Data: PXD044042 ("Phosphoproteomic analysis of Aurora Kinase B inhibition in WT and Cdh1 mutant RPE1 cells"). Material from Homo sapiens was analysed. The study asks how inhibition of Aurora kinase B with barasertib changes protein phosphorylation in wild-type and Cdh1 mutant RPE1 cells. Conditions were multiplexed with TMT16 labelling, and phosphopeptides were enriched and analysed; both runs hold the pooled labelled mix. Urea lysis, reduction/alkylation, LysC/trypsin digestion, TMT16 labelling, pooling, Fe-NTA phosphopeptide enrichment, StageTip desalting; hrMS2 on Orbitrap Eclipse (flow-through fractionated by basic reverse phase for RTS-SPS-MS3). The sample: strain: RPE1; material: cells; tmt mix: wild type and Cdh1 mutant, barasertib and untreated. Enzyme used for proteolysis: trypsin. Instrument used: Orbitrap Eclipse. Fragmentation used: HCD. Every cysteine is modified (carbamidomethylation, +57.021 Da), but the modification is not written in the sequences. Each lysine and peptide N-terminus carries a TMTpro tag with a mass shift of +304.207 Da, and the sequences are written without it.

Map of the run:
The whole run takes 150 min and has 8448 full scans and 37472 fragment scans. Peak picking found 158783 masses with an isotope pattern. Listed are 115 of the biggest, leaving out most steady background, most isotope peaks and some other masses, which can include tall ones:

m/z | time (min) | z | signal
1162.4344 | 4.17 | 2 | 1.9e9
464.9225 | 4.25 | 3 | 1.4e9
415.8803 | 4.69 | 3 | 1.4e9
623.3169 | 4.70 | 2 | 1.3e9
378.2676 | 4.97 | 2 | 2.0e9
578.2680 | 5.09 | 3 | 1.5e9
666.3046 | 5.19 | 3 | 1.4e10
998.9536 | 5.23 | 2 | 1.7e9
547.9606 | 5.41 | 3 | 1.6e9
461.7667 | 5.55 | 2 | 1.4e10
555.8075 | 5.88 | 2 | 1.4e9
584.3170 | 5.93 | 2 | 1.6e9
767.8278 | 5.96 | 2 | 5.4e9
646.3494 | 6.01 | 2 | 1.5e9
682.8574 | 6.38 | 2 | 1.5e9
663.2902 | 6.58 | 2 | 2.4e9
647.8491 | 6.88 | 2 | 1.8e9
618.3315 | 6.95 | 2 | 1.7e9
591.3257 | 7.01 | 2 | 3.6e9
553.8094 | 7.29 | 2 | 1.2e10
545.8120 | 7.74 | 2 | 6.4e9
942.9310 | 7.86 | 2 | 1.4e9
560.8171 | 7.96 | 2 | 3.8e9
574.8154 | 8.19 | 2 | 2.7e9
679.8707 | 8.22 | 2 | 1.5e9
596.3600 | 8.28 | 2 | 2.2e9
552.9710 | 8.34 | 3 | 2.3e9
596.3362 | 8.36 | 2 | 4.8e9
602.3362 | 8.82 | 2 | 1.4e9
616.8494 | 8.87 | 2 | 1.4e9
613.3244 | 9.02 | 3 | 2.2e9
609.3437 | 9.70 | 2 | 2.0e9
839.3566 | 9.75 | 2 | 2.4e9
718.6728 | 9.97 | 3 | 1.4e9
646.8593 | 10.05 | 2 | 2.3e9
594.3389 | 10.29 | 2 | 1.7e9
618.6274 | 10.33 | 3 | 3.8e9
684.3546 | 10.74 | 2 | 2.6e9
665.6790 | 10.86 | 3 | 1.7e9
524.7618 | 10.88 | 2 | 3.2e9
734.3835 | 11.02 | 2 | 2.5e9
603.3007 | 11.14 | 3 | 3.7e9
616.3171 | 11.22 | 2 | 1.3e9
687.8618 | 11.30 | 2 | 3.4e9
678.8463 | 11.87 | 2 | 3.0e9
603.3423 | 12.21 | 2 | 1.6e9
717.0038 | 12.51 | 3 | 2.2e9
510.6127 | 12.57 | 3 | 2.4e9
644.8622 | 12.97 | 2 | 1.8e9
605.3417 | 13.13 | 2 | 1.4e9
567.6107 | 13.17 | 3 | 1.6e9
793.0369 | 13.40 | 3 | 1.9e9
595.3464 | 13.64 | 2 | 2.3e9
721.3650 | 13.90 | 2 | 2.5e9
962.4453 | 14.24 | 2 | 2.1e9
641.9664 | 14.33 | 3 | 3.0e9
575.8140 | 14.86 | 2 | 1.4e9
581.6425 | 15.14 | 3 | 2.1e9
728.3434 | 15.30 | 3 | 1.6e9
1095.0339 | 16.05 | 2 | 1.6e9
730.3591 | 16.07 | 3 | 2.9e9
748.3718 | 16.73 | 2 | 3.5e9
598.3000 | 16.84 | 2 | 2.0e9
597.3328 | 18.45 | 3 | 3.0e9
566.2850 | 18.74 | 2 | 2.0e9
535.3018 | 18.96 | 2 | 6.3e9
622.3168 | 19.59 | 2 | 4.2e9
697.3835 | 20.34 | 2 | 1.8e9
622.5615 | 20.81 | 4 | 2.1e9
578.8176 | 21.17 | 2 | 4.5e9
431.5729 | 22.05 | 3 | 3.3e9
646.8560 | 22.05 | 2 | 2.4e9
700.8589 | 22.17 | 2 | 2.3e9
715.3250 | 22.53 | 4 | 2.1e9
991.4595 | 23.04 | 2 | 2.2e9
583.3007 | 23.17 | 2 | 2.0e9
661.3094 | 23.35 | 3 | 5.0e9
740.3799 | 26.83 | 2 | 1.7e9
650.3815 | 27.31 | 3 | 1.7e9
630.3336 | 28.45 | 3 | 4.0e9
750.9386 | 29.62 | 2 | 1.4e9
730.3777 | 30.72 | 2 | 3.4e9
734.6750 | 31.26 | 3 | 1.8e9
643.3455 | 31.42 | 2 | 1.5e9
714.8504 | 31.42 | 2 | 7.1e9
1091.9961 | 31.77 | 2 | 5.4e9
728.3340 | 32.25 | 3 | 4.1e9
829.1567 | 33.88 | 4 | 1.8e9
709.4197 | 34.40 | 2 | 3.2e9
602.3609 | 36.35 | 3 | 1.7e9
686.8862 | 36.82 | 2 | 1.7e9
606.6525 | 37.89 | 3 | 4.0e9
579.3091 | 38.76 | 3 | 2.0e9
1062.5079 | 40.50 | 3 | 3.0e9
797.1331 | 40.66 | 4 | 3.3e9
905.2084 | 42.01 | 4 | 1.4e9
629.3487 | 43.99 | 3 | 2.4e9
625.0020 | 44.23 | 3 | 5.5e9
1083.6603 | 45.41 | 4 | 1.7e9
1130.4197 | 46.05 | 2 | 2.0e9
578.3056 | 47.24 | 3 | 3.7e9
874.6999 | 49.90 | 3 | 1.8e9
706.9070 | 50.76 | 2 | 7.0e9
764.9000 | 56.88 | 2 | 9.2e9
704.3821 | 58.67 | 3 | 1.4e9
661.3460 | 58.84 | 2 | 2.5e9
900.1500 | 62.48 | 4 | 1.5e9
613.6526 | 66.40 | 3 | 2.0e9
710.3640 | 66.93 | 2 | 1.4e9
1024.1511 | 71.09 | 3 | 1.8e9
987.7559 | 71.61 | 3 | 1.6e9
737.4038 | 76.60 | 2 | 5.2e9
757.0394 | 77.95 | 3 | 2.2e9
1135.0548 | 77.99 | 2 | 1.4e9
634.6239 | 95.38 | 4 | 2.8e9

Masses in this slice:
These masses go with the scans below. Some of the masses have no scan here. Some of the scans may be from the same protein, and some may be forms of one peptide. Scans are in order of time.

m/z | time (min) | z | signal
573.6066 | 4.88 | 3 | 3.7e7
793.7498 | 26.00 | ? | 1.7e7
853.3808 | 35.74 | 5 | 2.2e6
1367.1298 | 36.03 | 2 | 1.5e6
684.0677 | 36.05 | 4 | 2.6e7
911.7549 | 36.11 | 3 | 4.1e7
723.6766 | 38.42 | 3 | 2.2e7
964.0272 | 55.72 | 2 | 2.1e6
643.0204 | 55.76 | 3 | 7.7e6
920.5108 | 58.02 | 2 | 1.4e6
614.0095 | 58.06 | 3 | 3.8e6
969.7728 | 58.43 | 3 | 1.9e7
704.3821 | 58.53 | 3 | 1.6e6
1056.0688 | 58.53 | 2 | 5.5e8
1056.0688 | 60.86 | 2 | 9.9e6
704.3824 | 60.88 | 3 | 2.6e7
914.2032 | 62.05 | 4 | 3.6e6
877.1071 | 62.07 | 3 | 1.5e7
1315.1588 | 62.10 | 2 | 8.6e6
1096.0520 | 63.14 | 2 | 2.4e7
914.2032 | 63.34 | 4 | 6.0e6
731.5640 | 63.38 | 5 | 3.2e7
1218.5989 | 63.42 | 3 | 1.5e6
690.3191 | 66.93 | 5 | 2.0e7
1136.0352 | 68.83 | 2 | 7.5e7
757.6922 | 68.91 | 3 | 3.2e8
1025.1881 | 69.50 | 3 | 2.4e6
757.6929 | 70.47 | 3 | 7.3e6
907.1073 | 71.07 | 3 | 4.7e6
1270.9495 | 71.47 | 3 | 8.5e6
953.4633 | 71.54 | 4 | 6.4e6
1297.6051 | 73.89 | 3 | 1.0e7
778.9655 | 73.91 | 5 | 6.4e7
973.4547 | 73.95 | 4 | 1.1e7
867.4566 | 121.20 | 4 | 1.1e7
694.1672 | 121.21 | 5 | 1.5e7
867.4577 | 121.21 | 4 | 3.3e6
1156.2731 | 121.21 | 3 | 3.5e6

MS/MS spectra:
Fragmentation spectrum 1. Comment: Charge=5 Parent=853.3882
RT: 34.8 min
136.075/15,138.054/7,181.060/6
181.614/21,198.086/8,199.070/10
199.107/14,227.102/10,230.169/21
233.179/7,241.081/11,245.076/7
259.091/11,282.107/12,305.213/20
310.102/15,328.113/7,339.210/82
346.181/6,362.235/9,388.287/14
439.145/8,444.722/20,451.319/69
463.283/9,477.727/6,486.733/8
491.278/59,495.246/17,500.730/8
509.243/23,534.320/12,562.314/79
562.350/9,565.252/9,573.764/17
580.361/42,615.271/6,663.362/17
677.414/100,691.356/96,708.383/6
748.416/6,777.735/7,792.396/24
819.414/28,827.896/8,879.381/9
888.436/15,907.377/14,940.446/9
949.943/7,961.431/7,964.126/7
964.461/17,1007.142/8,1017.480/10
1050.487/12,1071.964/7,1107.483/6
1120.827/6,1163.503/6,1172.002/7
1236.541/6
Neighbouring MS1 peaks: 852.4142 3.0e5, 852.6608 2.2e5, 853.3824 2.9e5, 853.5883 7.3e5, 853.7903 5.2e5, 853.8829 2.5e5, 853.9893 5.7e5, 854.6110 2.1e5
Peaks accounted for: immonium Y at 136.075, int. EP-CO at 199.107, int. EP at 227.102, int. EE-H2O at 241.081, int. DE at 245.076, int. EE at 259.091, intact tag at 305.213, y3²⁺ at 339.210, b1 at 362.235, y1 at 451.319, a2 at 463.283, b2 at 491.278, a3 at 534.320, b3 at 562.314, y2-H2O at 562.350, y2 at 580.361, a4 at 663.362, y3 at 677.414, b4 at 691.356, int. EDKA at 748.416, y14³⁺ at 777.735, y10²⁺ at 792.396, b5 at 819.414, b6-H3PO4 at 888.436, y18³⁺ at 940.446, y13²⁺ at 949.943, y19³⁺ at 964.126, y19³⁺+i at 964.461, y20³⁺ at 1007.142, b7-H3PO4 at 1017.480
Assignment: GEAEQS[+79.9663]EEEADEEDKAEDAREEEYEPEK, probability 99%

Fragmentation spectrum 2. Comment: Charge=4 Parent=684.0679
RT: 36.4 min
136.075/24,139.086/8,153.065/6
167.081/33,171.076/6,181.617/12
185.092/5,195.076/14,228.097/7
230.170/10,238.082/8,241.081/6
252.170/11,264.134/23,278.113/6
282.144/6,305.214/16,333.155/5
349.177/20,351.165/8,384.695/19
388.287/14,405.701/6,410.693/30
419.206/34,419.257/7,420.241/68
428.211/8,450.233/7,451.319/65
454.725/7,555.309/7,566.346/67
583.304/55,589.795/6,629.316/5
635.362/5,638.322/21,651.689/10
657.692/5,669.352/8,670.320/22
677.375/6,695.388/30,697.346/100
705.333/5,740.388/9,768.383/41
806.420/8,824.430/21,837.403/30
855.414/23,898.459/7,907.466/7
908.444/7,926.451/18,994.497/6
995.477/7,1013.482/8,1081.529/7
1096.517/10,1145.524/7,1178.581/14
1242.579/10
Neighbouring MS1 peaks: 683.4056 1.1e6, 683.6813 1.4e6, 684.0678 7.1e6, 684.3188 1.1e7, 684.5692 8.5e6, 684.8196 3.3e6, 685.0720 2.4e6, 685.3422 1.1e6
Peaks accounted for: immonium Y at 136.075, int. PS-H2O at 167.081, int. PS at 185.092, int. PPS-H2O at 264.134, int. YN at 278.113, int. PPS at 282.144, intact tag at 305.214, b1 at 420.241, y1 at 451.319, a2 at 555.309, y2 at 566.346, b2 at 583.304, y9-CH4SO²⁺ at 638.322, a3 at 669.352, y9²⁺ at 670.320, y3-H2O at 677.375, y3 at 695.388, b3 at 697.346, a4 at 740.388, b4 at 768.383, y4-H2O at 806.420, y4 at 824.430, b5-H2O at 837.403, b5 at 855.414, a6 at 898.459, y5-CH4SO at 907.466, b6-H2O at 908.444, b6 at 926.451, y6-CH4SO at 994.497, b7-H2O at 995.477, b7 at 1013.482, y7-CH4SO at 1081.529, b8-H2O at 1096.517, y7 at 1145.524, y8-CH4SO at 1178.581, y8 at 1242.579
Assignment: DYNASASTIS[+79.9663]PPSSM[+15.9949]EEDK, probability 85%; or DYNASAST[+79.9663]ISPPSSM[+15.9949]EEDK, probability 10%

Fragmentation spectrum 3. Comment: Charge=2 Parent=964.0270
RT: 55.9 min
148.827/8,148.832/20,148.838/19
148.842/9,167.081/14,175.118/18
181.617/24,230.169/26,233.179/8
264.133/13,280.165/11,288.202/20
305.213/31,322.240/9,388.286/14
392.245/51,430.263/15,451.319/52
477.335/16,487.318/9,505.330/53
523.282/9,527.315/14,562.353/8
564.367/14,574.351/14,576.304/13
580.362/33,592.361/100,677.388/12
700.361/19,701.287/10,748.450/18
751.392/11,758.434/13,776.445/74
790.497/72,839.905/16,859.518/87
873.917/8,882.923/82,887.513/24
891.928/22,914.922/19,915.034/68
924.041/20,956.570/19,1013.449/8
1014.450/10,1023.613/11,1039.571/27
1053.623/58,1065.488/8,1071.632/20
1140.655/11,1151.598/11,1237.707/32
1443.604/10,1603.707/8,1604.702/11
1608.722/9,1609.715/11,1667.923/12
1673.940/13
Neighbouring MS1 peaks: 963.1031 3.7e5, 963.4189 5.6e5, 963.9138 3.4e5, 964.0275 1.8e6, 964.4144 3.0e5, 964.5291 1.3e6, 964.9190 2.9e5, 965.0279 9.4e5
Peaks accounted for: intact tag at 305.213, b1 at 392.245, y1 at 451.319, a2 at 477.335, b2-H2O at 487.318, b2 at 505.330, y7-H3PO4²⁺ at 527.315, y2-H2O at 562.353, a3 at 564.367, b3-H2O at 574.351, y7²⁺ at 576.304, y2 at 580.362, b3 at 592.361, int. PPS[+79.9663]PLE at 701.287, a5 at 748.450, b5-H2O at 758.434, b5 at 776.445, y4 at 790.497, y5-H3PO4 at 859.518, precursor-H3PO4²⁺ at 915.034, y6-H3PO4 at 956.570, b8-H3PO4 at 1039.571, y7-H3PO4 at 1053.623, y8-H3PO4 at 1140.655, y7 at 1151.598, y9-H3PO4 at 1237.707
Assignment: SLSPSPPS[+79.9663]PLEK, probability 99%

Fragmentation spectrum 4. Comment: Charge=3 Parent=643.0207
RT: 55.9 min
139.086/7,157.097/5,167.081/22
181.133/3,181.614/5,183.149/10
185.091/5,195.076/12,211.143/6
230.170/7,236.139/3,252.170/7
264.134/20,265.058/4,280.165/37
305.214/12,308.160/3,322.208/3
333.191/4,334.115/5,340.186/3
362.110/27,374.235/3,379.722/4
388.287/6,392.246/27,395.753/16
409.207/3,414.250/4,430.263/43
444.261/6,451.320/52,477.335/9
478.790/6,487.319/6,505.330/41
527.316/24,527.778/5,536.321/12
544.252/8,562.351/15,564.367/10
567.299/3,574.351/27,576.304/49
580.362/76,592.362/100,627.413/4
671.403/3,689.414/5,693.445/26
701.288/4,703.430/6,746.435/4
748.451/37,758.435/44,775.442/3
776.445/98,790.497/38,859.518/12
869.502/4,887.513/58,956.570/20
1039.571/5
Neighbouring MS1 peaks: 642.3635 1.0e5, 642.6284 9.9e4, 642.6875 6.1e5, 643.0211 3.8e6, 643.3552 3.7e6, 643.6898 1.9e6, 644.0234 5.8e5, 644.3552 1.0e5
Same neutral mass as scan 3, at another charge and at about the same time. Recurring here: scan 3's b1, b2, b3, b5, y1, y2, y4 and y7²⁺.
Peaks accounted for: int. SP-CO at 157.097, int. SP-H2O at 167.081, int. PL-CO at 183.149, int. SP at 185.091, int. PL at 211.143, int. PS[+79.9663] at 265.058, intact tag at 305.214, int. PLE at 340.186, int. PPS[+79.9663] at 362.110, b1 at 392.246, y4²⁺ at 395.753, y5-H3PO4²⁺ at 430.263, y1 at 451.320, a2 at 477.335, y6-H3PO4²⁺ at 478.790, b2-H2O at 487.319, b2 at 505.330, y7-H3PO4²⁺ at 527.316, y6²⁺ at 527.778, y2-H2O at 562.351, a3 at 564.367, y7-H2O²⁺ at 567.299, b3-H2O at 574.351, y7²⁺ at 576.304, y2 at 580.362, b3 at 592.362, b4-H2O at 671.403, b4 at 689.414, y3 at 693.445, int. PPS[+79.9663]PLE at 701.288, a5 at 748.451, b5-H2O at 758.435, b5 at 776.445, y4 at 790.497, y5-H3PO4 at 859.518, y6-H3PO4 at 956.570, b8-H3PO4 at 1039.571
Assignment: SLSPSPPS[+79.9663]PLEK, probability 99%

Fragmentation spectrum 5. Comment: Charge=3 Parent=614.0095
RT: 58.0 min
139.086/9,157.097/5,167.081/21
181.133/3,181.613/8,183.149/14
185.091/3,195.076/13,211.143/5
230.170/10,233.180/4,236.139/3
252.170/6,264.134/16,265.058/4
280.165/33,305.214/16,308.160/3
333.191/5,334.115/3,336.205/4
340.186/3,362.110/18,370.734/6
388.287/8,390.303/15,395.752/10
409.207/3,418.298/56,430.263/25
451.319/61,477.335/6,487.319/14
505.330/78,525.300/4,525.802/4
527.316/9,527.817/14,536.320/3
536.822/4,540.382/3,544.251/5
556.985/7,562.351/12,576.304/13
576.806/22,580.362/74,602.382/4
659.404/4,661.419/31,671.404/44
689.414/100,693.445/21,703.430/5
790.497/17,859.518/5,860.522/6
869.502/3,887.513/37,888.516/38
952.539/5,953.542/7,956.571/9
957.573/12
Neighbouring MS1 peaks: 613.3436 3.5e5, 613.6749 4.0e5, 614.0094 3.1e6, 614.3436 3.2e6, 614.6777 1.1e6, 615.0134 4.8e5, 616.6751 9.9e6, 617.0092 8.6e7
Compared with scan 3, the neutral mass is about 87.03 Da lighter. The peaks in common include that scan's y1, y2, y4 and y7²⁺. Moved by the same mass: that scan's b2 to 418.298 (b1 here), b3 to 505.330 (b2 here), b5 to 689.414 (b4 here).
Peaks accounted for: int. SP-CO at 157.097, int. SP-H2O at 167.081, int. PL-CO at 183.149, int. SP at 185.091, int. PL at 211.143, int. PS[+79.9663] at 265.058, intact tag at 305.214, int. PLE at 340.186, int. PPS[+79.9663] at 362.110, a1 at 390.303, y4²⁺ at 395.752, b1 at 418.298, y5-H3PO4²⁺ at 430.263, y1 at 451.319, a2 at 477.335, b2-H2O at 487.319, b2 at 505.330, y7-H3PO4²⁺ at 527.316, y2-H2O at 562.351, y7²⁺ at 576.304, y2 at 580.362, b3 at 602.382, a4 at 661.419, b4-H2O at 671.404, b4 at 689.414, y3 at 693.445, y4 at 790.497, y5-H3PO4 at 859.518, y5-H3PO4+i at 860.522, b7-H3PO4 at 952.539, y6-H3PO4 at 956.571
Assignment: LSPSPPS[+79.9663]PLEK, probability 99%

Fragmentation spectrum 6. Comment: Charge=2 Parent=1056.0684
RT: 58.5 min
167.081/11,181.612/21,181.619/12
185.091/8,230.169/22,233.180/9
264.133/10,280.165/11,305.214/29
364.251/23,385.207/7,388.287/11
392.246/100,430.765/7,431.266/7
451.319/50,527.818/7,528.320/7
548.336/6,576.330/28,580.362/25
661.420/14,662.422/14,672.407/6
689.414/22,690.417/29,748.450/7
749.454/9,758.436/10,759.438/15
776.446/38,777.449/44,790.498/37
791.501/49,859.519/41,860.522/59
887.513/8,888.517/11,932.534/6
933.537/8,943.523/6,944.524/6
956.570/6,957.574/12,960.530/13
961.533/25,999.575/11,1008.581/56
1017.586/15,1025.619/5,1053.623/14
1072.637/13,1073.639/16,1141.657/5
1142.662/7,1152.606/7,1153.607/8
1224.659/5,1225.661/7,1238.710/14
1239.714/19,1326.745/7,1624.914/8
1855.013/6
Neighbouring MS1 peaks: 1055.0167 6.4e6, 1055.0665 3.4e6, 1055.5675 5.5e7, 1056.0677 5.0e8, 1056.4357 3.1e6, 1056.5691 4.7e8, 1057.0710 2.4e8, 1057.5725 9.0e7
Against scan 4, this peptide measures about 184.08 Da heavier. Recurring here: that scan's b1, y1, y2 and y4. Moved by the same mass: that scan's b2 to 689.414 (b4 here), b3 to 776.446 (b5 here), b5 to 960.530 (b7 here).
Peaks accounted for: intact tag at 305.214, a1 at 364.251, int. PSLS at 385.207, b1 at 392.246, y1 at 451.319, a3 at 548.336, b3 at 576.330, y2 at 580.362, a4 at 661.420, b4 at 689.414, a5 at 748.450, b5-H2O at 758.436, b5 at 776.446, y4 at 790.498, y5-H3PO4 at 859.519, a7 at 932.534, y6-H3PO4 at 956.570, b7 at 960.530, y7-H3PO4 at 1053.623
Assignment: SPSLSPSPPS[+79.9663]PLEK, probability 99%

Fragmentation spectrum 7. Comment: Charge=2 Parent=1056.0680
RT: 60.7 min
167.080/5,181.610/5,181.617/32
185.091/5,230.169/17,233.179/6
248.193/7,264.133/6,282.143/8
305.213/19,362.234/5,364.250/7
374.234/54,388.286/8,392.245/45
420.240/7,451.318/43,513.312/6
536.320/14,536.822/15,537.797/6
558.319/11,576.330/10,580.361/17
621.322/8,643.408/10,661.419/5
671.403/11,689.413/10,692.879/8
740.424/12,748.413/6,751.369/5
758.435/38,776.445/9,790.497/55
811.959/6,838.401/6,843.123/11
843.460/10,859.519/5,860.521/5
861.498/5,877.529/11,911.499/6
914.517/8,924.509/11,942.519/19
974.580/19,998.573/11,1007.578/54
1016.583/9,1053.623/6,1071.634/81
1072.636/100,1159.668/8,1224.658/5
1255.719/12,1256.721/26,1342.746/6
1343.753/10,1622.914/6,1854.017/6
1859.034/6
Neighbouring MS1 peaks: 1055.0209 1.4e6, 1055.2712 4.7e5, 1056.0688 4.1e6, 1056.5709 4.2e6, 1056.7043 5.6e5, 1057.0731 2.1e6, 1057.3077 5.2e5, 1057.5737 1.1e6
The same precursor as scan 6, but 2 min later. A modification may sit on another residue here, which would move the fragments between the two sites. The peaks in common include scan 6's b1, b3, b4, y1, y2 and y4.
Peaks accounted for: int. PS-H2O at 167.080, int. PS at 185.091, int. PSP-H2O at 264.133, int. PSP at 282.143, intact tag at 305.213, a1 at 364.250, b1 at 392.245, y1 at 451.318, y7²⁺ at 536.320, y7²⁺+i at 536.822, b3-H2O at 558.319, b3 at 576.330, y2 at 580.361, int. PPSPLE at 621.322, a4 at 661.419, b4-H2O at 671.403, b4 at 689.413, b5-H3PO4 at 758.435, y4 at 790.497, b5-H2O at 838.401, y5-H2O at 859.519, y5-H2O+i at 860.521, y5 at 877.529, b7-H3PO4 at 942.519, y6 at 974.580, y7-H2O at 1053.623, y7 at 1071.634, y7+i at 1072.636, y9 at 1255.719
Assignment: SPSLS[+79.9663]PSPPSPLEK, probability 70%; or SPSLSPS[+79.9663]PPSPLEK, probability 20%; or S[+79.9663]PSLSPSPPSPLEK, probability 5%

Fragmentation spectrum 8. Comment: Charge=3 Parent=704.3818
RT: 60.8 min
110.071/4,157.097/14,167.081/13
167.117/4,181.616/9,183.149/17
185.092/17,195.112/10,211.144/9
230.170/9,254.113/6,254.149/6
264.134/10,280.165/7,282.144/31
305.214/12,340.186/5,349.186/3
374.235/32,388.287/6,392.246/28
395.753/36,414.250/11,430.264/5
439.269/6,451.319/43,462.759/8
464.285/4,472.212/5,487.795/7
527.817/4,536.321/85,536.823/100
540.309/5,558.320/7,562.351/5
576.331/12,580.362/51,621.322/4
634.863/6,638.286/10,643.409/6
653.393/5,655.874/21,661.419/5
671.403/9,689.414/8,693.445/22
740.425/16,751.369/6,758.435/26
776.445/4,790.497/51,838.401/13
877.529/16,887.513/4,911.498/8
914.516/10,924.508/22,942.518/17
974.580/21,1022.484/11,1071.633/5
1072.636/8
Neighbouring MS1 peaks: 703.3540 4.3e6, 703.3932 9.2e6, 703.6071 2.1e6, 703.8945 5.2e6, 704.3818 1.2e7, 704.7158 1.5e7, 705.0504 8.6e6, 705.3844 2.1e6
Same neutral mass as scan 6, in a different charge state, but 2 min later. A modification may sit on another residue here, which would move the fragments between the two sites. Shared peaks include that scan's b1, b3, b4, y1, y2 and y4.
Peaks accounted for: int. PS-CO at 157.097, int. PS-H2O at 167.081, int. PP-CO at 167.117, int. PL-CO at 183.149, int. PS at 185.092, int. PP at 195.112, int. PL at 211.144, int. PSP-H2O at 264.134, int. PSP at 282.144, intact tag at 305.214, int. PLE at 340.186, b1 at 392.246, y4²⁺ at 395.753, y5-H2O²⁺ at 430.264, y5²⁺ at 439.269, y1 at 451.319, y6²⁺ at 487.795, y7²⁺ at 536.321, y7²⁺+i at 536.823, b3-H2O at 558.320, y2-H2O at 562.351, b3 at 576.331, y2 at 580.362, int. PPSPLE at 621.322, a4 at 661.419, b4-H2O at 671.403, b4 at 689.414, y3 at 693.445, b5-H3PO4 at 758.435, y4 at 790.497, b5-H2O at 838.401, y5 at 877.529, b7-H3PO4 at 942.518, y6 at 974.580, b7-H2O at 1022.484, y7 at 1071.633
Assignment: SPSLS[+79.9663]PSPPSPLEK, probability 60%; or SPSLSPS[+79.9663]PPSPLEK, probability 25%; or S[+79.9663]PSLSPSPPSPLEK, probability 10%

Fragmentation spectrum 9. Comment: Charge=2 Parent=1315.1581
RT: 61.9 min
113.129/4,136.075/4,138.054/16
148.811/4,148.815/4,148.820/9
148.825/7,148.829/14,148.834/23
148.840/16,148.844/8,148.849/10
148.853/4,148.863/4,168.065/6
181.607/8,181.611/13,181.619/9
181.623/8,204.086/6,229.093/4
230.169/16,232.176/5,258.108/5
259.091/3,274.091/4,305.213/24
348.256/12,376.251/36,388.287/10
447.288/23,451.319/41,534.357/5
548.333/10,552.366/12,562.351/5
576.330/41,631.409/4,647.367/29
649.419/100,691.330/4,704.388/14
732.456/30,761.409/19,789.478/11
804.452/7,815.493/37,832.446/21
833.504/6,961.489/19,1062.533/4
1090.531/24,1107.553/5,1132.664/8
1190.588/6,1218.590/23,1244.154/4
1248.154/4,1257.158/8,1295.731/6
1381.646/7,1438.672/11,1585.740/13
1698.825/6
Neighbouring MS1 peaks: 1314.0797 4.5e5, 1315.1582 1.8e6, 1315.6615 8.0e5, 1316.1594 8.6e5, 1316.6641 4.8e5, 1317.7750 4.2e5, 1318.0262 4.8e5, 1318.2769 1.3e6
Peaks accounted for: immonium Y at 136.075, int. EQ at 258.108, int. EE at 259.091, intact tag at 305.213, a1 at 348.256, b1 at 376.251, b2 at 447.288, y1 at 451.319, y2-H2O at 534.357, a3 at 548.333, y2 at 552.366, b3 at 576.330, y3-H2O at 631.409, b4 at 647.367, y3 at 649.419, b5 at 704.388, y4-H3PO4 at 732.456, b6 at 761.409, a7 at 804.452, b7 at 832.446, y5-H3PO4 at 833.504, b8 at 961.489, a9 at 1062.533, b9 at 1090.531, a10 at 1190.588, b10 at 1218.590, b11 at 1381.646, b12 at 1438.672, b13 at 1585.740, b14 at 1698.825
Assignment: AAEAGGAEEQYGFLTT[+79.9663]PTK, probability 98%

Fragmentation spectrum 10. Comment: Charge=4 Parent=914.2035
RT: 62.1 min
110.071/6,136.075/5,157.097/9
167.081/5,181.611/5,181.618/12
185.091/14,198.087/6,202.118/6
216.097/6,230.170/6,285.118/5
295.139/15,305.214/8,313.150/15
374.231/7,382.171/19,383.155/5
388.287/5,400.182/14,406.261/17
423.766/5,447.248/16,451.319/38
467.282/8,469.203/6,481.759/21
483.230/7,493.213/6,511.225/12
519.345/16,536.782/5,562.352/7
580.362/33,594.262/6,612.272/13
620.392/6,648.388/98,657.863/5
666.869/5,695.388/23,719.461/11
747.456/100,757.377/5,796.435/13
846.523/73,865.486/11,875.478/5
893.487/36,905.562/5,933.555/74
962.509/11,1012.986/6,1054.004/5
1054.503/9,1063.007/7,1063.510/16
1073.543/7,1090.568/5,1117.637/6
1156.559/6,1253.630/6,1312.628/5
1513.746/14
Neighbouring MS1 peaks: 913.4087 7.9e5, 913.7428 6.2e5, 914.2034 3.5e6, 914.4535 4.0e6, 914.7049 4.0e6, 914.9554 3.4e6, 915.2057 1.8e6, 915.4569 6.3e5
Peaks accounted for: immonium H at 110.071, immonium Y at 136.075, int. SP-CO at 157.097, int. SP-H2O at 167.081, int. SP at 185.091, int. SQ-H2O at 198.087, int. SQ at 216.097, int. PSQ-H2O at 295.139, intact tag at 305.214, int. PSQ at 313.150, int. SPSQ at 400.182, b1 at 406.261, y5²⁺ at 447.248, y1 at 451.319, y6-H3PO4²⁺ at 481.759, b2 at 519.345, y2-H2O at 562.352, y2 at 580.362, a3 at 620.392, b3 at 648.388, y3 at 695.388, a4 at 719.461, b4 at 747.456, y10-H3PO4²⁺ at 757.377, y4 at 796.435, b5 at 846.523, y5-H2O at 875.478, y5 at 893.487, a6 at 905.562, b6 at 933.555, y6-H3PO4 at 962.509, y17-H3PO4²⁺ at 1063.007, y17-H3PO4²⁺+i at 1063.510, y7-H3PO4 at 1090.568, b8 at 1117.637, y8-H3PO4 at 1253.630, y10-H3PO4 at 1513.746
Assignment: TLEVVSPSQSVTGSAGHTPYYQS[+79.9663]PTDEK, probability 99%

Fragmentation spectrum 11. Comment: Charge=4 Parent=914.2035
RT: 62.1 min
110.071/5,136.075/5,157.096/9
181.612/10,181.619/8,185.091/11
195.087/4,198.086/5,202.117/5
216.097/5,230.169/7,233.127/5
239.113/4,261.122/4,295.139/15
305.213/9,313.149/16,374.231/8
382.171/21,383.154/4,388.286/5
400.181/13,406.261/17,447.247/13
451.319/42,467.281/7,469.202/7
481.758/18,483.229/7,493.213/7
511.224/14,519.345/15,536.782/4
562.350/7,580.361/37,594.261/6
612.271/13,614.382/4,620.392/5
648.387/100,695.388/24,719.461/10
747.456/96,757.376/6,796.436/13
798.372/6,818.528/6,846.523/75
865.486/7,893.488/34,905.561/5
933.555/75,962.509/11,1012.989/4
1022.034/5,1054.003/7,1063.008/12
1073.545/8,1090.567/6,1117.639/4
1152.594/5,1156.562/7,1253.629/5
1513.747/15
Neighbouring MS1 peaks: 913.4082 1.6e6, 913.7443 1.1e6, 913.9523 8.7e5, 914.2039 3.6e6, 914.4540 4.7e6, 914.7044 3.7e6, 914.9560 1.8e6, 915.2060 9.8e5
Same precursor as scan 10 and at about the same time. Recurring here: that scan's b6, b8, y1, y2, y3, y4, y5 and y5²⁺.
Peaks accounted for: immonium H at 110.071, immonium Y at 136.075, int. SP-CO at 157.096, int. SP at 185.091, int. GH at 195.087, int. SQ-H2O at 198.086, int. SQ at 216.097, int. PY-CO at 233.127, int. HT at 239.113, int. PY at 261.122, int. PSQ-H2O at 295.139, intact tag at 305.213, int. PSQ at 313.149, int. SPSQ at 400.181, b1 at 406.261, y5²⁺ at 447.247, y1 at 451.319, y6-H3PO4²⁺ at 481.758, b2 at 519.345, y2-H2O at 562.350, y2 at 580.361, a3 at 620.392, b3 at 648.387, y3 at 695.388, a4 at 719.461, b4 at 747.456, y10-H3PO4²⁺ at 757.376, y4 at 796.436, a5 at 818.528, b5 at 846.523, y5 at 893.488, a6 at 905.561, b6 at 933.555, y6-H3PO4 at 962.509, b18²⁺ at 1022.034, y17-H3PO4²⁺ at 1063.008, y7-H3PO4 at 1090.567, b8 at 1117.639, y8-H3PO4 at 1253.629, y10-H3PO4 at 1513.747
Assignment: TLEVVSPSQSVTGSAGHTPYYQS[+79.9663]PTDEK, probability 99%

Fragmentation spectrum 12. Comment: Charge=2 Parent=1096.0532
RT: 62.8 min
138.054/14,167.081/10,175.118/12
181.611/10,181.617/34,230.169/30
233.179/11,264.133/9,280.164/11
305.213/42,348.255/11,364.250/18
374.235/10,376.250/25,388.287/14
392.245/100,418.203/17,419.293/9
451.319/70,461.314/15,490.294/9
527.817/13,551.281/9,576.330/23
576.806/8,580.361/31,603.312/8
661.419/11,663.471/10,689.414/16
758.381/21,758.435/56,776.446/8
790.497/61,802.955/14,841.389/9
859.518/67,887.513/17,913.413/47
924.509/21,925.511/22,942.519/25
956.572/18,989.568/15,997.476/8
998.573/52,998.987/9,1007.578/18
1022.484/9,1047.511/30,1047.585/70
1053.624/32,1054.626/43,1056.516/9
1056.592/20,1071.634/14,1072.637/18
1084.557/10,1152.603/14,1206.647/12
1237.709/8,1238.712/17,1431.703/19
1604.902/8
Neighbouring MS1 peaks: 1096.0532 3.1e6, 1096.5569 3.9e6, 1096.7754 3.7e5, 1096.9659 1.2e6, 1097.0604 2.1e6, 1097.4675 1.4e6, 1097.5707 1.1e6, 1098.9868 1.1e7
Against scan 6, this peptide measures about 79.97 Da heavier. Recurring here: that scan's b1, b3, b4, y1, y2 and y4.
Peaks accounted for: intact tag at 305.213, a1 at 364.250, b1 at 392.245, y1 at 451.319, b3 at 576.330, y2 at 580.361, a4 at 661.419, b4 at 689.414, b5-H3PO4 at 758.435, y4 at 790.497, y5-H3PO4 at 859.518, b7-H3PO4 at 942.519, y6-H3PO4 at 956.572, b7-H2O at 1022.484, y7-H3PO4 at 1053.624, y9-H3PO4 at 1237.709
Assignment: SPSLS[+79.9663]PSPPS[+79.9663]PLEK, probability 80%; or SPSLSPS[+79.9663]PPS[+79.9663]PLEK, probability 15%

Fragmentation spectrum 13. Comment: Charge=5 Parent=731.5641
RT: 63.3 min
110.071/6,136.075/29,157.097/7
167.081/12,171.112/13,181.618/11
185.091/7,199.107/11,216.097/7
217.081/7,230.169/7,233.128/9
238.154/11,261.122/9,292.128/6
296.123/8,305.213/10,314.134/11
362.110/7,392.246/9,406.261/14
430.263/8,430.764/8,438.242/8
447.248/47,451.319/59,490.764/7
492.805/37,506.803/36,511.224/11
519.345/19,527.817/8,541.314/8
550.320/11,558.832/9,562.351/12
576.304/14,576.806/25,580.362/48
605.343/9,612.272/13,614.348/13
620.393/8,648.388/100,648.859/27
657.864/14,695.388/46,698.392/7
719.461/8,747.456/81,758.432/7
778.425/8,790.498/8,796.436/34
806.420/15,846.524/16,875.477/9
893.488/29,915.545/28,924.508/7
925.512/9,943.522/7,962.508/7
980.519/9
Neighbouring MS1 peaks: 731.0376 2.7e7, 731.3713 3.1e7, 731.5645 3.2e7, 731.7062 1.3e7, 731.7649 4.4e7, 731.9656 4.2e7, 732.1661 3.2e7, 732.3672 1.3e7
Same neutral mass as scan 10, in a different charge state. A modification may sit on another residue here, which would move the fragments between the two sites. Shared peaks include that scan's b4, b5, y1, y2, y3, y4, y5 and y5²⁺.
Peaks accounted for: immonium H at 110.071, immonium Y at 136.075, int. PS-CO at 157.097, int. PS-H2O at 167.081, int. TP-CO at 171.112, int. PS at 185.091, int. TP at 199.107, int. SQ at 216.097, int. TD at 217.081, int. PY-CO at 233.128, int. PY at 261.122, int. YQ at 292.128, int. PTD-H2O at 296.123, intact tag at 305.213, int. PTD at 314.134, b1 at 406.261, y5-H2O²⁺ at 438.242, y5²⁺ at 447.248, y1 at 451.319, y6²⁺ at 490.764, b2 at 519.345, y2-H2O at 562.351, y2 at 580.362, a3 at 620.393, b3 at 648.388, y3 at 695.388, a4 at 719.461, b4 at 747.456, y4-H2O at 778.425, y4 at 796.436, b5 at 846.524, y5-H2O at 875.477, y5 at 893.488, b6-H3PO4 at 915.545, y6-H2O at 962.508, y6 at 980.519
Assignment: TLEVVS[+79.9663]PSQSVTGSAGHTPYYQSPTDEK, probability 85%; or another sequence or form, probability 15%

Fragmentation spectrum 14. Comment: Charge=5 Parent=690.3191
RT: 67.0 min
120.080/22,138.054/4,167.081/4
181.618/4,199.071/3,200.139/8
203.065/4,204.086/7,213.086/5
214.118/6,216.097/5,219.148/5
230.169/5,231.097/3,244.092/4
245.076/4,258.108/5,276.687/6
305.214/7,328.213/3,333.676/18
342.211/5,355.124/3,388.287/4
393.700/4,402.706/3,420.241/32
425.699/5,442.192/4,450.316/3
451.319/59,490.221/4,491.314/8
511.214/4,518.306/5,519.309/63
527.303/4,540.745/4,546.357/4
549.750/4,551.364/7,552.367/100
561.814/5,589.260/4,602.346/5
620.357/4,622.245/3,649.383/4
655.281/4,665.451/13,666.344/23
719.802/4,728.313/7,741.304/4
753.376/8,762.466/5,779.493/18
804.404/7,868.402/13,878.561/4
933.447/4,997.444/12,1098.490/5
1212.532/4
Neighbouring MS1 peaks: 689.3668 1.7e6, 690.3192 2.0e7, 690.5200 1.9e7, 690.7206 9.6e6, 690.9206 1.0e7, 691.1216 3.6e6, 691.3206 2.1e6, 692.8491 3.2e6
Peaks accounted for: immonium F at 120.080, int. SD at 203.065, int. ET-H2O at 213.086, int. VN at 214.118, int. TN at 216.097, int. ET at 231.097, int. NE at 244.092, int. DE at 245.076, int. QE at 258.108, y2²⁺ at 276.687, intact tag at 305.214, b1 at 420.241, int. PSQE at 442.192, y1 at 451.319, a2 at 491.314, b2 at 519.309, y2 at 552.367, int. PSQEF at 589.260, b3-CH4SO at 602.346, y3 at 665.451, b3 at 666.344, b4 at 753.376, y4-NH3 at 762.466, y4 at 779.493, b5-CH4SO at 804.404, b5 at 868.402, y5 at 878.561, b6-CH4SO at 933.447, b6 at 997.444, b7 at 1098.490, b8 at 1212.532
Assignment: DVM[+15.9949]SDETNNEETES[+79.9663]PSQEFVNITK, probability 75%; or DVM[+15.9949]SDETNNEETESPS[+79.9663]QEFVNITK, probability 15%; or DVM[+15.9949]SDETNNEET[+79.9663]ESPSQEFVNITK, probability 10%

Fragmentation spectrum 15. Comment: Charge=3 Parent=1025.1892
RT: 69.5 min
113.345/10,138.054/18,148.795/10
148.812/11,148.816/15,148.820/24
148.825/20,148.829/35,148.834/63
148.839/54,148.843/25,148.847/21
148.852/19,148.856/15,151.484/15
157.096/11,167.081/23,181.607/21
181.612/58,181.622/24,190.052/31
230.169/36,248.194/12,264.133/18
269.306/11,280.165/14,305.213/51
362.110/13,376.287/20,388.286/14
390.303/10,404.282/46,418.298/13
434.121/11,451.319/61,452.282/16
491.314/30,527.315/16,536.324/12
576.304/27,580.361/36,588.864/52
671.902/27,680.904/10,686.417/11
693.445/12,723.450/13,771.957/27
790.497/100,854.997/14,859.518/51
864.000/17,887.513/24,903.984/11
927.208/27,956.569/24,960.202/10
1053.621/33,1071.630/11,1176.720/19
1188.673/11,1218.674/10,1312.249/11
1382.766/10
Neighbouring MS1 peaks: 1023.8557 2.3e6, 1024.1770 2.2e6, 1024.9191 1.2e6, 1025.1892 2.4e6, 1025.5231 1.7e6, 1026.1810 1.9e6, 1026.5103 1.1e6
Peaks accounted for: intact tag at 305.213, int. PS[+79.9663]P at 362.110, a1 at 376.287, b1 at 404.282, y1 at 451.319, b2 at 491.314, y7-H3PO4²⁺ at 527.315, y7²⁺ at 576.304, y2 at 580.361, b6-H3PO4²⁺ at 588.864, b8-H3PO4²⁺ at 680.904, y3 at 693.445, y4 at 790.497, y5-H3PO4 at 859.518, y6-H3PO4 at 956.569, y7-H3PO4 at 1053.621, b6-H3PO4 at 1176.720
Assignment: VSPSKS[+79.9663]PSLSPS[+79.9663]PPS[+79.9663]PLEK, probability 45%; or VSPSKS[+79.9663]PSLS[+79.9663]PSPPS[+79.9663]PLEK, probability 40%; or VSPS[+79.9663]KSPSLSPS[+79.9663]PPS[+79.9663]PLEK, probability 5%; or VSPS[+79.9663]KSPSLS[+79.9663]PSPPS[+79.9663]PLEK, probability 5%

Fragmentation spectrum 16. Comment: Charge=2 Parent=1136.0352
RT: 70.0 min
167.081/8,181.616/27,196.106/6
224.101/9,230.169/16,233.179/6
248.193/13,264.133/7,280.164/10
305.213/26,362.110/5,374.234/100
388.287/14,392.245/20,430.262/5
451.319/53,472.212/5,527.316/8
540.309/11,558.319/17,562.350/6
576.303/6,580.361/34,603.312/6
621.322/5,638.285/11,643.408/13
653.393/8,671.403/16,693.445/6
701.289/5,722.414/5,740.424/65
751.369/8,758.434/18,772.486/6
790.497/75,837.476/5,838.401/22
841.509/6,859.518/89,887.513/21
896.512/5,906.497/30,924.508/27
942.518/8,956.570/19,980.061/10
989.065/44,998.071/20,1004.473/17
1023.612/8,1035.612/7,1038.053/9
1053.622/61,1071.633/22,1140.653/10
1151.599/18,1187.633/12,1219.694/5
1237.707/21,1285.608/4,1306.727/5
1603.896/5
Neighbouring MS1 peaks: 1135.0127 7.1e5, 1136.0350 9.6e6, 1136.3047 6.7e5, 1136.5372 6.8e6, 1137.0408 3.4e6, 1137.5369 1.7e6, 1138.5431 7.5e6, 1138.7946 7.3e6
Against scan 6, the neutral mass is about 159.93 Da heavier. Recurring here: scan 6's y1, y2 and y4.
Peaks accounted for: intact tag at 305.213, int. PPS[+79.9663] at 362.110, y1 at 451.319, b1 at 472.212, y7-H3PO4²⁺ at 527.316, b3-H3PO4 at 558.319, y2-H2O at 562.350, y7²⁺ at 576.303, y2 at 580.361, b3-H2O at 638.285, b4-H3PO4 at 671.403, y3 at 693.445, int. PPS[+79.9663]PLE at 701.289, b4-H2O at 751.369, y4-H2O at 772.486, y4 at 790.497, b5-H3PO4 at 838.401, y5-H3PO4 at 859.518, y6-H3PO4 at 956.570, y7-H3PO4 at 1053.622, y8-H3PO4 at 1140.653, y7 at 1151.599, y9-H3PO4 at 1237.707
Assignment: S[+79.9663]PSLS[+79.9663]PSPPS[+79.9663]PLEK, probability 90%; or S[+79.9663]PSLSPS[+79.9663]PPS[+79.9663]PLEK, probability 5%

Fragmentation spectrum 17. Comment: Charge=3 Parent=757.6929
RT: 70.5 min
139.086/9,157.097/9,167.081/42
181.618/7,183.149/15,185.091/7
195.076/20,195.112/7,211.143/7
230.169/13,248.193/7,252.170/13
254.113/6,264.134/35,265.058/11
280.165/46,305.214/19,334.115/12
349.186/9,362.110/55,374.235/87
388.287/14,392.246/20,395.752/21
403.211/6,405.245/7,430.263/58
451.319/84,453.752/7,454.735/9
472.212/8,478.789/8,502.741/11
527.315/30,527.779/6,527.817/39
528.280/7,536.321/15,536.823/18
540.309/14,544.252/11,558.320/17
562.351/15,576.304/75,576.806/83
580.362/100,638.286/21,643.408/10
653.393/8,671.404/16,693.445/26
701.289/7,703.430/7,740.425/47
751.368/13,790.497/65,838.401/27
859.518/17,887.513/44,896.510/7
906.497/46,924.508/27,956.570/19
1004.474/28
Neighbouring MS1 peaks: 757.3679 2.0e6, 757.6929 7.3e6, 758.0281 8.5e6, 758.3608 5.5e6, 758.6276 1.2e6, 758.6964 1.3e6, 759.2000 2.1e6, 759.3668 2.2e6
Same neutral mass as scan 16, at another charge and at about the same time. Recurring here: scan 16's b1, y1, y2, y3, y4 and y7²⁺.
Peaks accounted for: int. PS-CO at 157.097, int. PS-H2O at 167.081, int. PL-CO at 183.149, int. PS at 185.091, int. PP at 195.112, int. PL at 211.143, int. S[+79.9663]P at 265.058, intact tag at 305.214, int. PPS[+79.9663] at 362.110, y4²⁺ at 395.752, y5-H3PO4²⁺ at 430.263, y1 at 451.319, b1 at 472.212, y6-H3PO4²⁺ at 478.789, y7-H3PO4²⁺ at 527.315, y6²⁺ at 527.779, y7-H3PO4²⁺+i at 527.817, y6²⁺+i at 528.280, b3-H3PO4 at 558.320, y2-H2O at 562.351, y7²⁺ at 576.304, y7²⁺+i at 576.806, y2 at 580.362, b3-H2O at 638.286, b4-H3PO4 at 671.404, y3 at 693.445, int. PPS[+79.9663]PLE at 701.289, b4-H2O at 751.368, y4 at 790.497, b5-H3PO4 at 838.401, y5-H3PO4 at 859.518, y6-H3PO4 at 956.570
Assignment: S[+79.9663]PSLS[+79.9663]PSPPS[+79.9663]PLEK, probability 90%

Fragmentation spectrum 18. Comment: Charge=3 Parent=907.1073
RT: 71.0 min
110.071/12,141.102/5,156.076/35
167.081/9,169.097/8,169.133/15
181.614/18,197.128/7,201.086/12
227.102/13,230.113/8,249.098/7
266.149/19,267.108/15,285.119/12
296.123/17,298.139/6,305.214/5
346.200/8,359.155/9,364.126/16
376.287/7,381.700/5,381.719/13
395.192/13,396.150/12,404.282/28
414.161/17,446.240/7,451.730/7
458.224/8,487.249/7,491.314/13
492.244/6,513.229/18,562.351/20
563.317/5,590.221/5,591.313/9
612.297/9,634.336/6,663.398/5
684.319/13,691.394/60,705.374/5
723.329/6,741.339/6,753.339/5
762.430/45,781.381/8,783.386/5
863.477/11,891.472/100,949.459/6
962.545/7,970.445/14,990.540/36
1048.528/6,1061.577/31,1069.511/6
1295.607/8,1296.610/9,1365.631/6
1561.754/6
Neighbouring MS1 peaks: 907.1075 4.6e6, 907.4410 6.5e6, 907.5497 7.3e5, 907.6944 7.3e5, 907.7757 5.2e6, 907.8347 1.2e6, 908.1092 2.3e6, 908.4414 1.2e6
Peaks accounted for: immonium H at 110.071, int. AP-CO at 141.102, y1 at 156.076, int. AP at 169.097, int. PV-CO at 169.133, int. PV at 197.128, int. AE at 201.086, int. PE at 227.102, int. TQ at 230.113, y2-H2O at 267.108, y2 at 285.119, intact tag at 305.214, int. TQE at 359.155, int. PVS[+79.9663] at 364.126, a1 at 376.287, y3-H2O at 396.150, b1 at 404.282, y3 at 414.161, int. EVTQ at 458.224, b2 at 491.314, y4 at 513.229, b3 at 562.351, int. PVS[+79.9663]PE at 590.221, y5 at 612.297, a4 at 663.398, int. PEVTQE at 684.319, b4 at 691.394, y6-H2O at 723.329, y6 at 741.339, b5 at 762.430, a6 at 863.477, b6 at 891.472, a7 at 962.545, y8 at 970.445, b7 at 990.540, b8 at 1061.577, y9 at 1069.511, y11 at 1295.607, y11+i at 1296.610
Assignment: VSAEAEVAPVS[+79.9663]PEVTQEVVEEH, probability 99%

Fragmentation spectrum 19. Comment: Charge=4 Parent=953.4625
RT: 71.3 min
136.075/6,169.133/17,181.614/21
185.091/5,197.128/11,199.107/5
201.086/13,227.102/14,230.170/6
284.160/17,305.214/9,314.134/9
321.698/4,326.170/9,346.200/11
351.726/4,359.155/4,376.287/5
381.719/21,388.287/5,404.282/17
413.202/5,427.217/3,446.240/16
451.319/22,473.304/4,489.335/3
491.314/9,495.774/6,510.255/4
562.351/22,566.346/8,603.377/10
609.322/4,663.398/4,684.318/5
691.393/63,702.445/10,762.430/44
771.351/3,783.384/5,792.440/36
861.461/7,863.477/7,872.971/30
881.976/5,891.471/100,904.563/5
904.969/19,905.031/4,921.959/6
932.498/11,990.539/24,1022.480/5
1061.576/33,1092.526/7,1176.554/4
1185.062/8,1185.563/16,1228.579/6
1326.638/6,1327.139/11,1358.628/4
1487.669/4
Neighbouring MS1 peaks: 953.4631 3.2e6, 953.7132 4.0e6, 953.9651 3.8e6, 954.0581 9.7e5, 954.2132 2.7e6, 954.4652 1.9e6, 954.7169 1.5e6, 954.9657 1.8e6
Compared with scan 18, this peptide measures about 1091.52 Da heavier. Recurring here: scan 18's b1, b2, b3, b4, b5, b6, b7 and b8.
Peaks accounted for: int. PV-CO at 169.133, int. SP at 185.091, int. PV at 197.128, int. PE-CO at 199.107, int. AE at 201.086, int. PE at 227.102, int. PVS at 284.160, intact tag at 305.214, int. SPE at 314.134, int. PEV at 326.170, int. TQE at 359.155, a1 at 376.287, b1 at 404.282, int. VSPE at 413.202, int. PEVT at 427.217, y1 at 451.319, b2-H2O at 473.304, b2 at 491.314, int. PVSPE at 510.255, b3 at 562.351, y2 at 566.346, int. PVSPEV at 609.322, a4 at 663.398, int. PEVTQE at 684.318, b4 at 691.393, b5 at 762.430, y4 at 792.440, y5-H3PO4 at 861.461, a6 at 863.477, b6 at 891.471, y6-H3PO4 at 932.498, b7 at 990.539, y15-H3PO4²⁺ at 1022.480, b8 at 1061.576, y7-H3PO4 at 1092.526, y18-H3PO4²⁺ at 1185.062, y18-H3PO4²⁺+i at 1185.563, y19-H3PO4²⁺ at 1228.579, y21-H3PO4²⁺ at 1326.638, y21-H3PO4²⁺+i at 1327.139, y9-H3PO4 at 1358.628, y10-H3PO4 at 1487.669
Assignment: VSAEAEVAPVSPEVTQEVVEEHCAS[+79.9663]PEDK, probability 99%

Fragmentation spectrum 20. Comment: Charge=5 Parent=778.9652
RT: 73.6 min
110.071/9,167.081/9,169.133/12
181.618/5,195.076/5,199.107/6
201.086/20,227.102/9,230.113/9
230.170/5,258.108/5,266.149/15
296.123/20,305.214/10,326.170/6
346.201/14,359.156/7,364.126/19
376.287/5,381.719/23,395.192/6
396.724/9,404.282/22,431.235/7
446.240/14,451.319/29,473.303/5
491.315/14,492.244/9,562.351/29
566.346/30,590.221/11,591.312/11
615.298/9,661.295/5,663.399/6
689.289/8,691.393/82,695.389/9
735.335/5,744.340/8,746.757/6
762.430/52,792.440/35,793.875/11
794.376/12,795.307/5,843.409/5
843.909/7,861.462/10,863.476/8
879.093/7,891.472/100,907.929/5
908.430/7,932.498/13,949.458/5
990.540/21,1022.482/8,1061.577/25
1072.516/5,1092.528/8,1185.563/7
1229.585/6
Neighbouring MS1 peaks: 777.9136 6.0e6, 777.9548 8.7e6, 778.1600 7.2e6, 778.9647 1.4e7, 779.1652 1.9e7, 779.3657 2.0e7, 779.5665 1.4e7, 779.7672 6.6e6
Against scan 19, the neutral mass is about 79.97 Da heavier. Recurring here: that scan's b4, b5, b6, b7, b8, y1, y2 and y4.
Peaks accounted for: immonium H at 110.071, int. PE-CO at 199.107, int. AE at 201.086, int. PE at 227.102, int. TQ at 230.113, int. QE at 258.108, intact tag at 305.214, int. PEV at 326.170, int. TQE at 359.156, int. PVS[+79.9663] at 364.126, a1 at 376.287, y4²⁺ at 396.724, b1 at 404.282, y5-H3PO4²⁺ at 431.235, y1 at 451.319, b2-H2O at 473.303, b2 at 491.315, b3 at 562.351, y2 at 566.346, int. PVS[+79.9663]PE at 590.221, y8-H3PO4²⁺ at 615.298, a4 at 663.399, int. PVS[+79.9663]PEV at 689.289, b4 at 691.393, y3 at 695.389, y10-H3PO4²⁺ at 744.340, b5 at 762.430, y4 at 792.440, y11-H3PO4²⁺ at 793.875, y11-H3PO4²⁺+i at 794.376, y12-H3PO4²⁺ at 843.409, y12-H3PO4²⁺+i at 843.909, y5-H3PO4 at 861.462, a6 at 863.476, b6 at 891.472, y13-H3PO4²⁺ at 907.929, y13-H3PO4²⁺+i at 908.430, y6-H3PO4 at 932.498, b7 at 990.540, y15-H3PO4²⁺ at 1022.482, b8 at 1061.577, y7-H3PO4 at 1092.528, y8-H3PO4 at 1229.585
Assignment: VSAEAEVAPVS[+79.9663]PEVTQEVVEEHCAS[+79.9663]PEDK, probability 95%

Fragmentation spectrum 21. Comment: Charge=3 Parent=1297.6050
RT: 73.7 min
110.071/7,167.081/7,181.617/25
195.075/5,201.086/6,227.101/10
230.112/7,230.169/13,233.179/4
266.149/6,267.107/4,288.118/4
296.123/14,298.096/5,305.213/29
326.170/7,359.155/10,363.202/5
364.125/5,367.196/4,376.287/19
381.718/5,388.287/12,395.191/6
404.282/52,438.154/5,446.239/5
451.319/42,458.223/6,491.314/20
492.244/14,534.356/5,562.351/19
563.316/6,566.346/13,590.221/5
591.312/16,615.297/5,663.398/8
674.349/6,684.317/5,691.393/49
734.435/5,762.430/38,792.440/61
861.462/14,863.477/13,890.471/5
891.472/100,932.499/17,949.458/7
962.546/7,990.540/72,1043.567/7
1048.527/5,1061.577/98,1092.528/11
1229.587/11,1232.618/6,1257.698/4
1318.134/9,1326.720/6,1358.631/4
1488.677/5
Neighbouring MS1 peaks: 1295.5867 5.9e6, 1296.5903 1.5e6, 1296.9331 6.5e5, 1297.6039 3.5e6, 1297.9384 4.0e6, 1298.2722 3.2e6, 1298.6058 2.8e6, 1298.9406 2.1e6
Same neutral mass as scan 20, at another charge and at about the same time. The peaks in common include that scan's b4, b5, b6, b7, b8, y1, y2 and y4.
Peaks accounted for: immonium H at 110.071, int. AE at 201.086, int. PE at 227.101, int. TQ at 230.112, int. EH at 267.107, int. SAE at 288.118, int. HC at 298.096, intact tag at 305.213, int. PEV at 326.170, int. TQE at 359.155, int. PVS[+79.9663] at 364.125, a1 at 376.287, b1 at 404.282, y1 at 451.319, int. EVTQ at 458.223, b2 at 491.314, a3 at 534.356, b3 at 562.351, y2 at 566.346, int. PVS[+79.9663]PE at 590.221, y8-H3PO4²⁺ at 615.297, a4 at 663.398, int. PEVTQE at 684.317, b4 at 691.393, a5 at 734.435, b5 at 762.430, y4 at 792.440, y5-H3PO4 at 861.462, a6 at 863.477, b6 at 891.472, y6-H3PO4 at 932.499, a7 at 962.546, b7 at 990.540, b8-H2O at 1043.567, b8 at 1061.577, y7-H3PO4 at 1092.528, y8-H3PO4 at 1229.587, b10 at 1257.698, b11-H3PO4 at 1326.720, y9-H3PO4 at 1358.631
Assignment: VSAEAEVAPVS[+79.9663]PEVTQEVVEEHCAS[+79.9663]PEDK, probability 90%; or VSAEAEVAPVSPEVT[+79.9663]QEVVEEHCAS[+79.9663]PEDK, probability 10%

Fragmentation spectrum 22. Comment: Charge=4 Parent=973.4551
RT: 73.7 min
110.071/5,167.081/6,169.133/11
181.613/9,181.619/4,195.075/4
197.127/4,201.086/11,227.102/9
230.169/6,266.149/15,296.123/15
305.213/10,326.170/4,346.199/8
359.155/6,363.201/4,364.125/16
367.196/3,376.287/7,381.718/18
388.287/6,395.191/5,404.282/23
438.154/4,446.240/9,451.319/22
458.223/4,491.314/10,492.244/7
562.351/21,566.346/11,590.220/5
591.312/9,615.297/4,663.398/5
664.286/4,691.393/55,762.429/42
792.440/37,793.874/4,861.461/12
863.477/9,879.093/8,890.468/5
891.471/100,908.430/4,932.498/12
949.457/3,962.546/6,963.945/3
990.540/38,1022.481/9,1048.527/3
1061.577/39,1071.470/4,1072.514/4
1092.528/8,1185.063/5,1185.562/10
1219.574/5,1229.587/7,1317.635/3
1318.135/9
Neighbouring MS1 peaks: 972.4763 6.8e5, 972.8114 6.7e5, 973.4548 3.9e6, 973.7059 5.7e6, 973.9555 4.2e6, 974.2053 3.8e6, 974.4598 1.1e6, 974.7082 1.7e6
The same neutral mass as scan 20, at another charge and at about the same time. Recurring here: that scan's b4, b5, b6, b7, b8, y1, y2 and y4.
Peaks accounted for: immonium H at 110.071, int. PV-CO at 169.133, int. PV at 197.127, int. AE at 201.086, int. PE at 227.102, intact tag at 305.213, int. PEV at 326.170, int. TQE at 359.155, int. PVS[+79.9663] at 364.125, a1 at 376.287, b1 at 404.282, y1 at 451.319, int. EVTQ at 458.223, b2 at 491.314, b3 at 562.351, y2 at 566.346, int. PVS[+79.9663]PE at 590.220, y8-H3PO4²⁺ at 615.297, a4 at 663.398, y8²⁺ at 664.286, b4 at 691.393, b5 at 762.429, y4 at 792.440, y11-H3PO4²⁺ at 793.874, y5-H3PO4 at 861.461, a6 at 863.477, b6 at 891.471, y6-H3PO4 at 932.498, a7 at 962.546, b7 at 990.540, y15-H3PO4²⁺ at 1022.481, b8 at 1061.577, y15²⁺ at 1071.470, y7-H3PO4 at 1092.528, y18-H3PO4²⁺ at 1185.063, y18-H3PO4²⁺+i at 1185.562, y8-H3PO4 at 1229.587
Assignment: VSAEAEVAPVS[+79.9663]PEVTQEVVEEHCAS[+79.9663]PEDK, probability 99%

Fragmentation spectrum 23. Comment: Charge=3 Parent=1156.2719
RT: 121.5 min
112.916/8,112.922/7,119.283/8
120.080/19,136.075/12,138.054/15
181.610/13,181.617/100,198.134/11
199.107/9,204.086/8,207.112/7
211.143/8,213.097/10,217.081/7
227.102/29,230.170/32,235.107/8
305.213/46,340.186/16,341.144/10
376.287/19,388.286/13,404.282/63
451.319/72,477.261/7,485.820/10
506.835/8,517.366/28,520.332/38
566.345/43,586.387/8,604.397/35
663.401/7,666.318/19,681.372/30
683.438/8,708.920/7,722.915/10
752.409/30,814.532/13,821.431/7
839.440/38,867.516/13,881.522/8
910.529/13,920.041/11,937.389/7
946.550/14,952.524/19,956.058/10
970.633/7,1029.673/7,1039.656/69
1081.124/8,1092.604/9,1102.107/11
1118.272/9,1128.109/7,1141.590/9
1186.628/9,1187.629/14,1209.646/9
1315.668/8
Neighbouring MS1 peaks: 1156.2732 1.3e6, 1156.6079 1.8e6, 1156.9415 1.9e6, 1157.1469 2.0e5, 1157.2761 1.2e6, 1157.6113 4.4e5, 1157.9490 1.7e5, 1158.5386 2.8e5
Peaks accounted for: immonium F at 120.080, immonium Y at 136.075, int. AY-CO at 207.112, int. PL at 211.143, int. SE at 217.081, int. AY at 235.107, intact tag at 305.213, a1 at 376.287, b1 at 404.282, y1 at 451.319, b6²⁺ at 485.820, b2 at 517.366, b7-H3PO4²⁺ at 520.332, y2 at 566.345, b3-H2O at 586.387, b3 at 604.397, y3 at 681.372, b4-H2O at 683.438, b10²⁺ at 722.915, y4 at 752.409, b5 at 814.532, y5-H2O at 821.431, y5 at 839.440, b15-H3PO4²⁺ at 910.529, y6 at 952.524, b6 at 970.633, b7-H3PO4 at 1039.656, y8 at 1186.628, y9 at 1315.668
Assignment: VLSPLRS[+79.9663]PPLIGSESAYESFLSADDK, probability 99%

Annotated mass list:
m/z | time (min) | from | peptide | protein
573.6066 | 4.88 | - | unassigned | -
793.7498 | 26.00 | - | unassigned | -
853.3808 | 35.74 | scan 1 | GEAEQS[+79.9663]EEEADEEDKAEDAREEEYEPEK | MAP1B
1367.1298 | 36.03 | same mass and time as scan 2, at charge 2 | DYNASASTIS[+79.9663]PPSSM[+15.9949]EEDK (site uncertain) | MAP1B
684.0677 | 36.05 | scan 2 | DYNASASTIS[+79.9663]PPSSM[+15.9949]EEDK (site uncertain) | MAP1B
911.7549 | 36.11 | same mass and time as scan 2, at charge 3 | DYNASASTIS[+79.9663]PPSSM[+15.9949]EEDK (site uncertain) | MAP1B
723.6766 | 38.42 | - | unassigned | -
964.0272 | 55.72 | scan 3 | SLSPSPPS[+79.9663]PLEK | MAP1B
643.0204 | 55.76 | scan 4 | SLSPSPPS[+79.9663]PLEK | MAP1B
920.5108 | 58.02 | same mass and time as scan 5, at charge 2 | LSPSPPS[+79.9663]PLEK | MAP1B
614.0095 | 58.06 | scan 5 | LSPSPPS[+79.9663]PLEK | MAP1B
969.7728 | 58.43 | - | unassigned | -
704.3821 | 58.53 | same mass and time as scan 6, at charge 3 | SPSLSPSPPS[+79.9663]PLEK | MAP1B
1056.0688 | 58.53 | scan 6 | SPSLSPSPPS[+79.9663]PLEK | MAP1B
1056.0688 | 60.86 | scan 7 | SPSLS[+79.9663]PSPPSPLEK (site uncertain) | MAP1B
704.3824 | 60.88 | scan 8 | SPSLS[+79.9663]PSPPSPLEK (site uncertain) | MAP1B
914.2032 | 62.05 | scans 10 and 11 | TLEVVSPSQSVTGSAGHTPYYQS[+79.9663]PTDEK | MAP1B
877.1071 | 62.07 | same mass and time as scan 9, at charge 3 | AAEAGGAEEQYGFLTT[+79.9663]PTK | MAP1B
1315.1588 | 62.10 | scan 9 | AAEAGGAEEQYGFLTT[+79.9663]PTK | MAP1B
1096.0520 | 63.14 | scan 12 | SPSLS[+79.9663]PSPPS[+79.9663]PLEK (site uncertain) | MAP1B
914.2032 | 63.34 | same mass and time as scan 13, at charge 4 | TLEVVS[+79.9663]PSQSVTGSAGHTPYYQSPTDEK | MAP1B
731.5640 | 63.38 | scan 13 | TLEVVS[+79.9663]PSQSVTGSAGHTPYYQSPTDEK | MAP1B
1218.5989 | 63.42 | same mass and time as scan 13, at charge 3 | TLEVVS[+79.9663]PSQSVTGSAGHTPYYQSPTDEK | MAP1B
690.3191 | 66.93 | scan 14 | DVM[+15.9949]SDETNNEETES[+79.9663]PSQEFVNITK (site uncertain) | MAP1B
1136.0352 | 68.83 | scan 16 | S[+79.9663]PSLS[+79.9663]PSPPS[+79.9663]PLEK (site uncertain) | MAP1B
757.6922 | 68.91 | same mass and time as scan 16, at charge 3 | S[+79.9663]PSLS[+79.9663]PSPPS[+79.9663]PLEK (site uncertain) | MAP1B
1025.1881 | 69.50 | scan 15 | VSPSKS[+79.9663]PSLSPS[+79.9663]PPS[+79.9663]PLEK (site uncertain) | MAP1B
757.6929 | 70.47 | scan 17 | S[+79.9663]PSLS[+79.9663]PSPPS[+79.9663]PLEK | MAP1B
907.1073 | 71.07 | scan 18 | VSAEAEVAPVS[+79.9663]PEVTQEVVEEH | MAP1B
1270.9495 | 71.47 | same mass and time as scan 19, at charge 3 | VSAEAEVAPVSPEVTQEVVEEHCAS[+79.9663]PEDK | MAP1B
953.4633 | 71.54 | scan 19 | VSAEAEVAPVSPEVTQEVVEEHCAS[+79.9663]PEDK | MAP1B
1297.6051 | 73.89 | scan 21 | VSAEAEVAPVS[+79.9663]PEVTQEVVEEHCAS[+79.9663]PEDK (site uncertain) | MAP1B
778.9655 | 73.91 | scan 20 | VSAEAEVAPVS[+79.9663]PEVTQEVVEEHCAS[+79.9663]PEDK | MAP1B
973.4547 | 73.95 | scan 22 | VSAEAEVAPVS[+79.9663]PEVTQEVVEEHCAS[+79.9663]PEDK | MAP1B
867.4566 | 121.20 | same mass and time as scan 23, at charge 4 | VLSPLRS[+79.9663]PPLIGSESAYESFLSADDK | MAP1B
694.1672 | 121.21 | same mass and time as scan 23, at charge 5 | VLSPLRS[+79.9663]PPLIGSESAYESFLSADDK | MAP1B
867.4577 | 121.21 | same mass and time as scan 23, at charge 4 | VLSPLRS[+79.9663]PPLIGSESAYESFLSADDK | MAP1B
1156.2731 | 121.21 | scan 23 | VLSPLRS[+79.9663]PPLIGSESAYESFLSADDK | MAP1B

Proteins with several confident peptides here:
- Scans 1, 2, 3, 4, 5, 6, 7, 8, 9, 10, 11, 12, 13, 14, 15, 16, 17, 18, 19, 20, 21, 22 and 23: 12 peptides of Microtubule-associated protein 1B (MAP1B, P46821). These scans cover residues 1011-1038, 1052-1070, 1141-1164, 1199-1217, 1251-1269, 1288-1344 and 1394-1419 of its 2468 residues.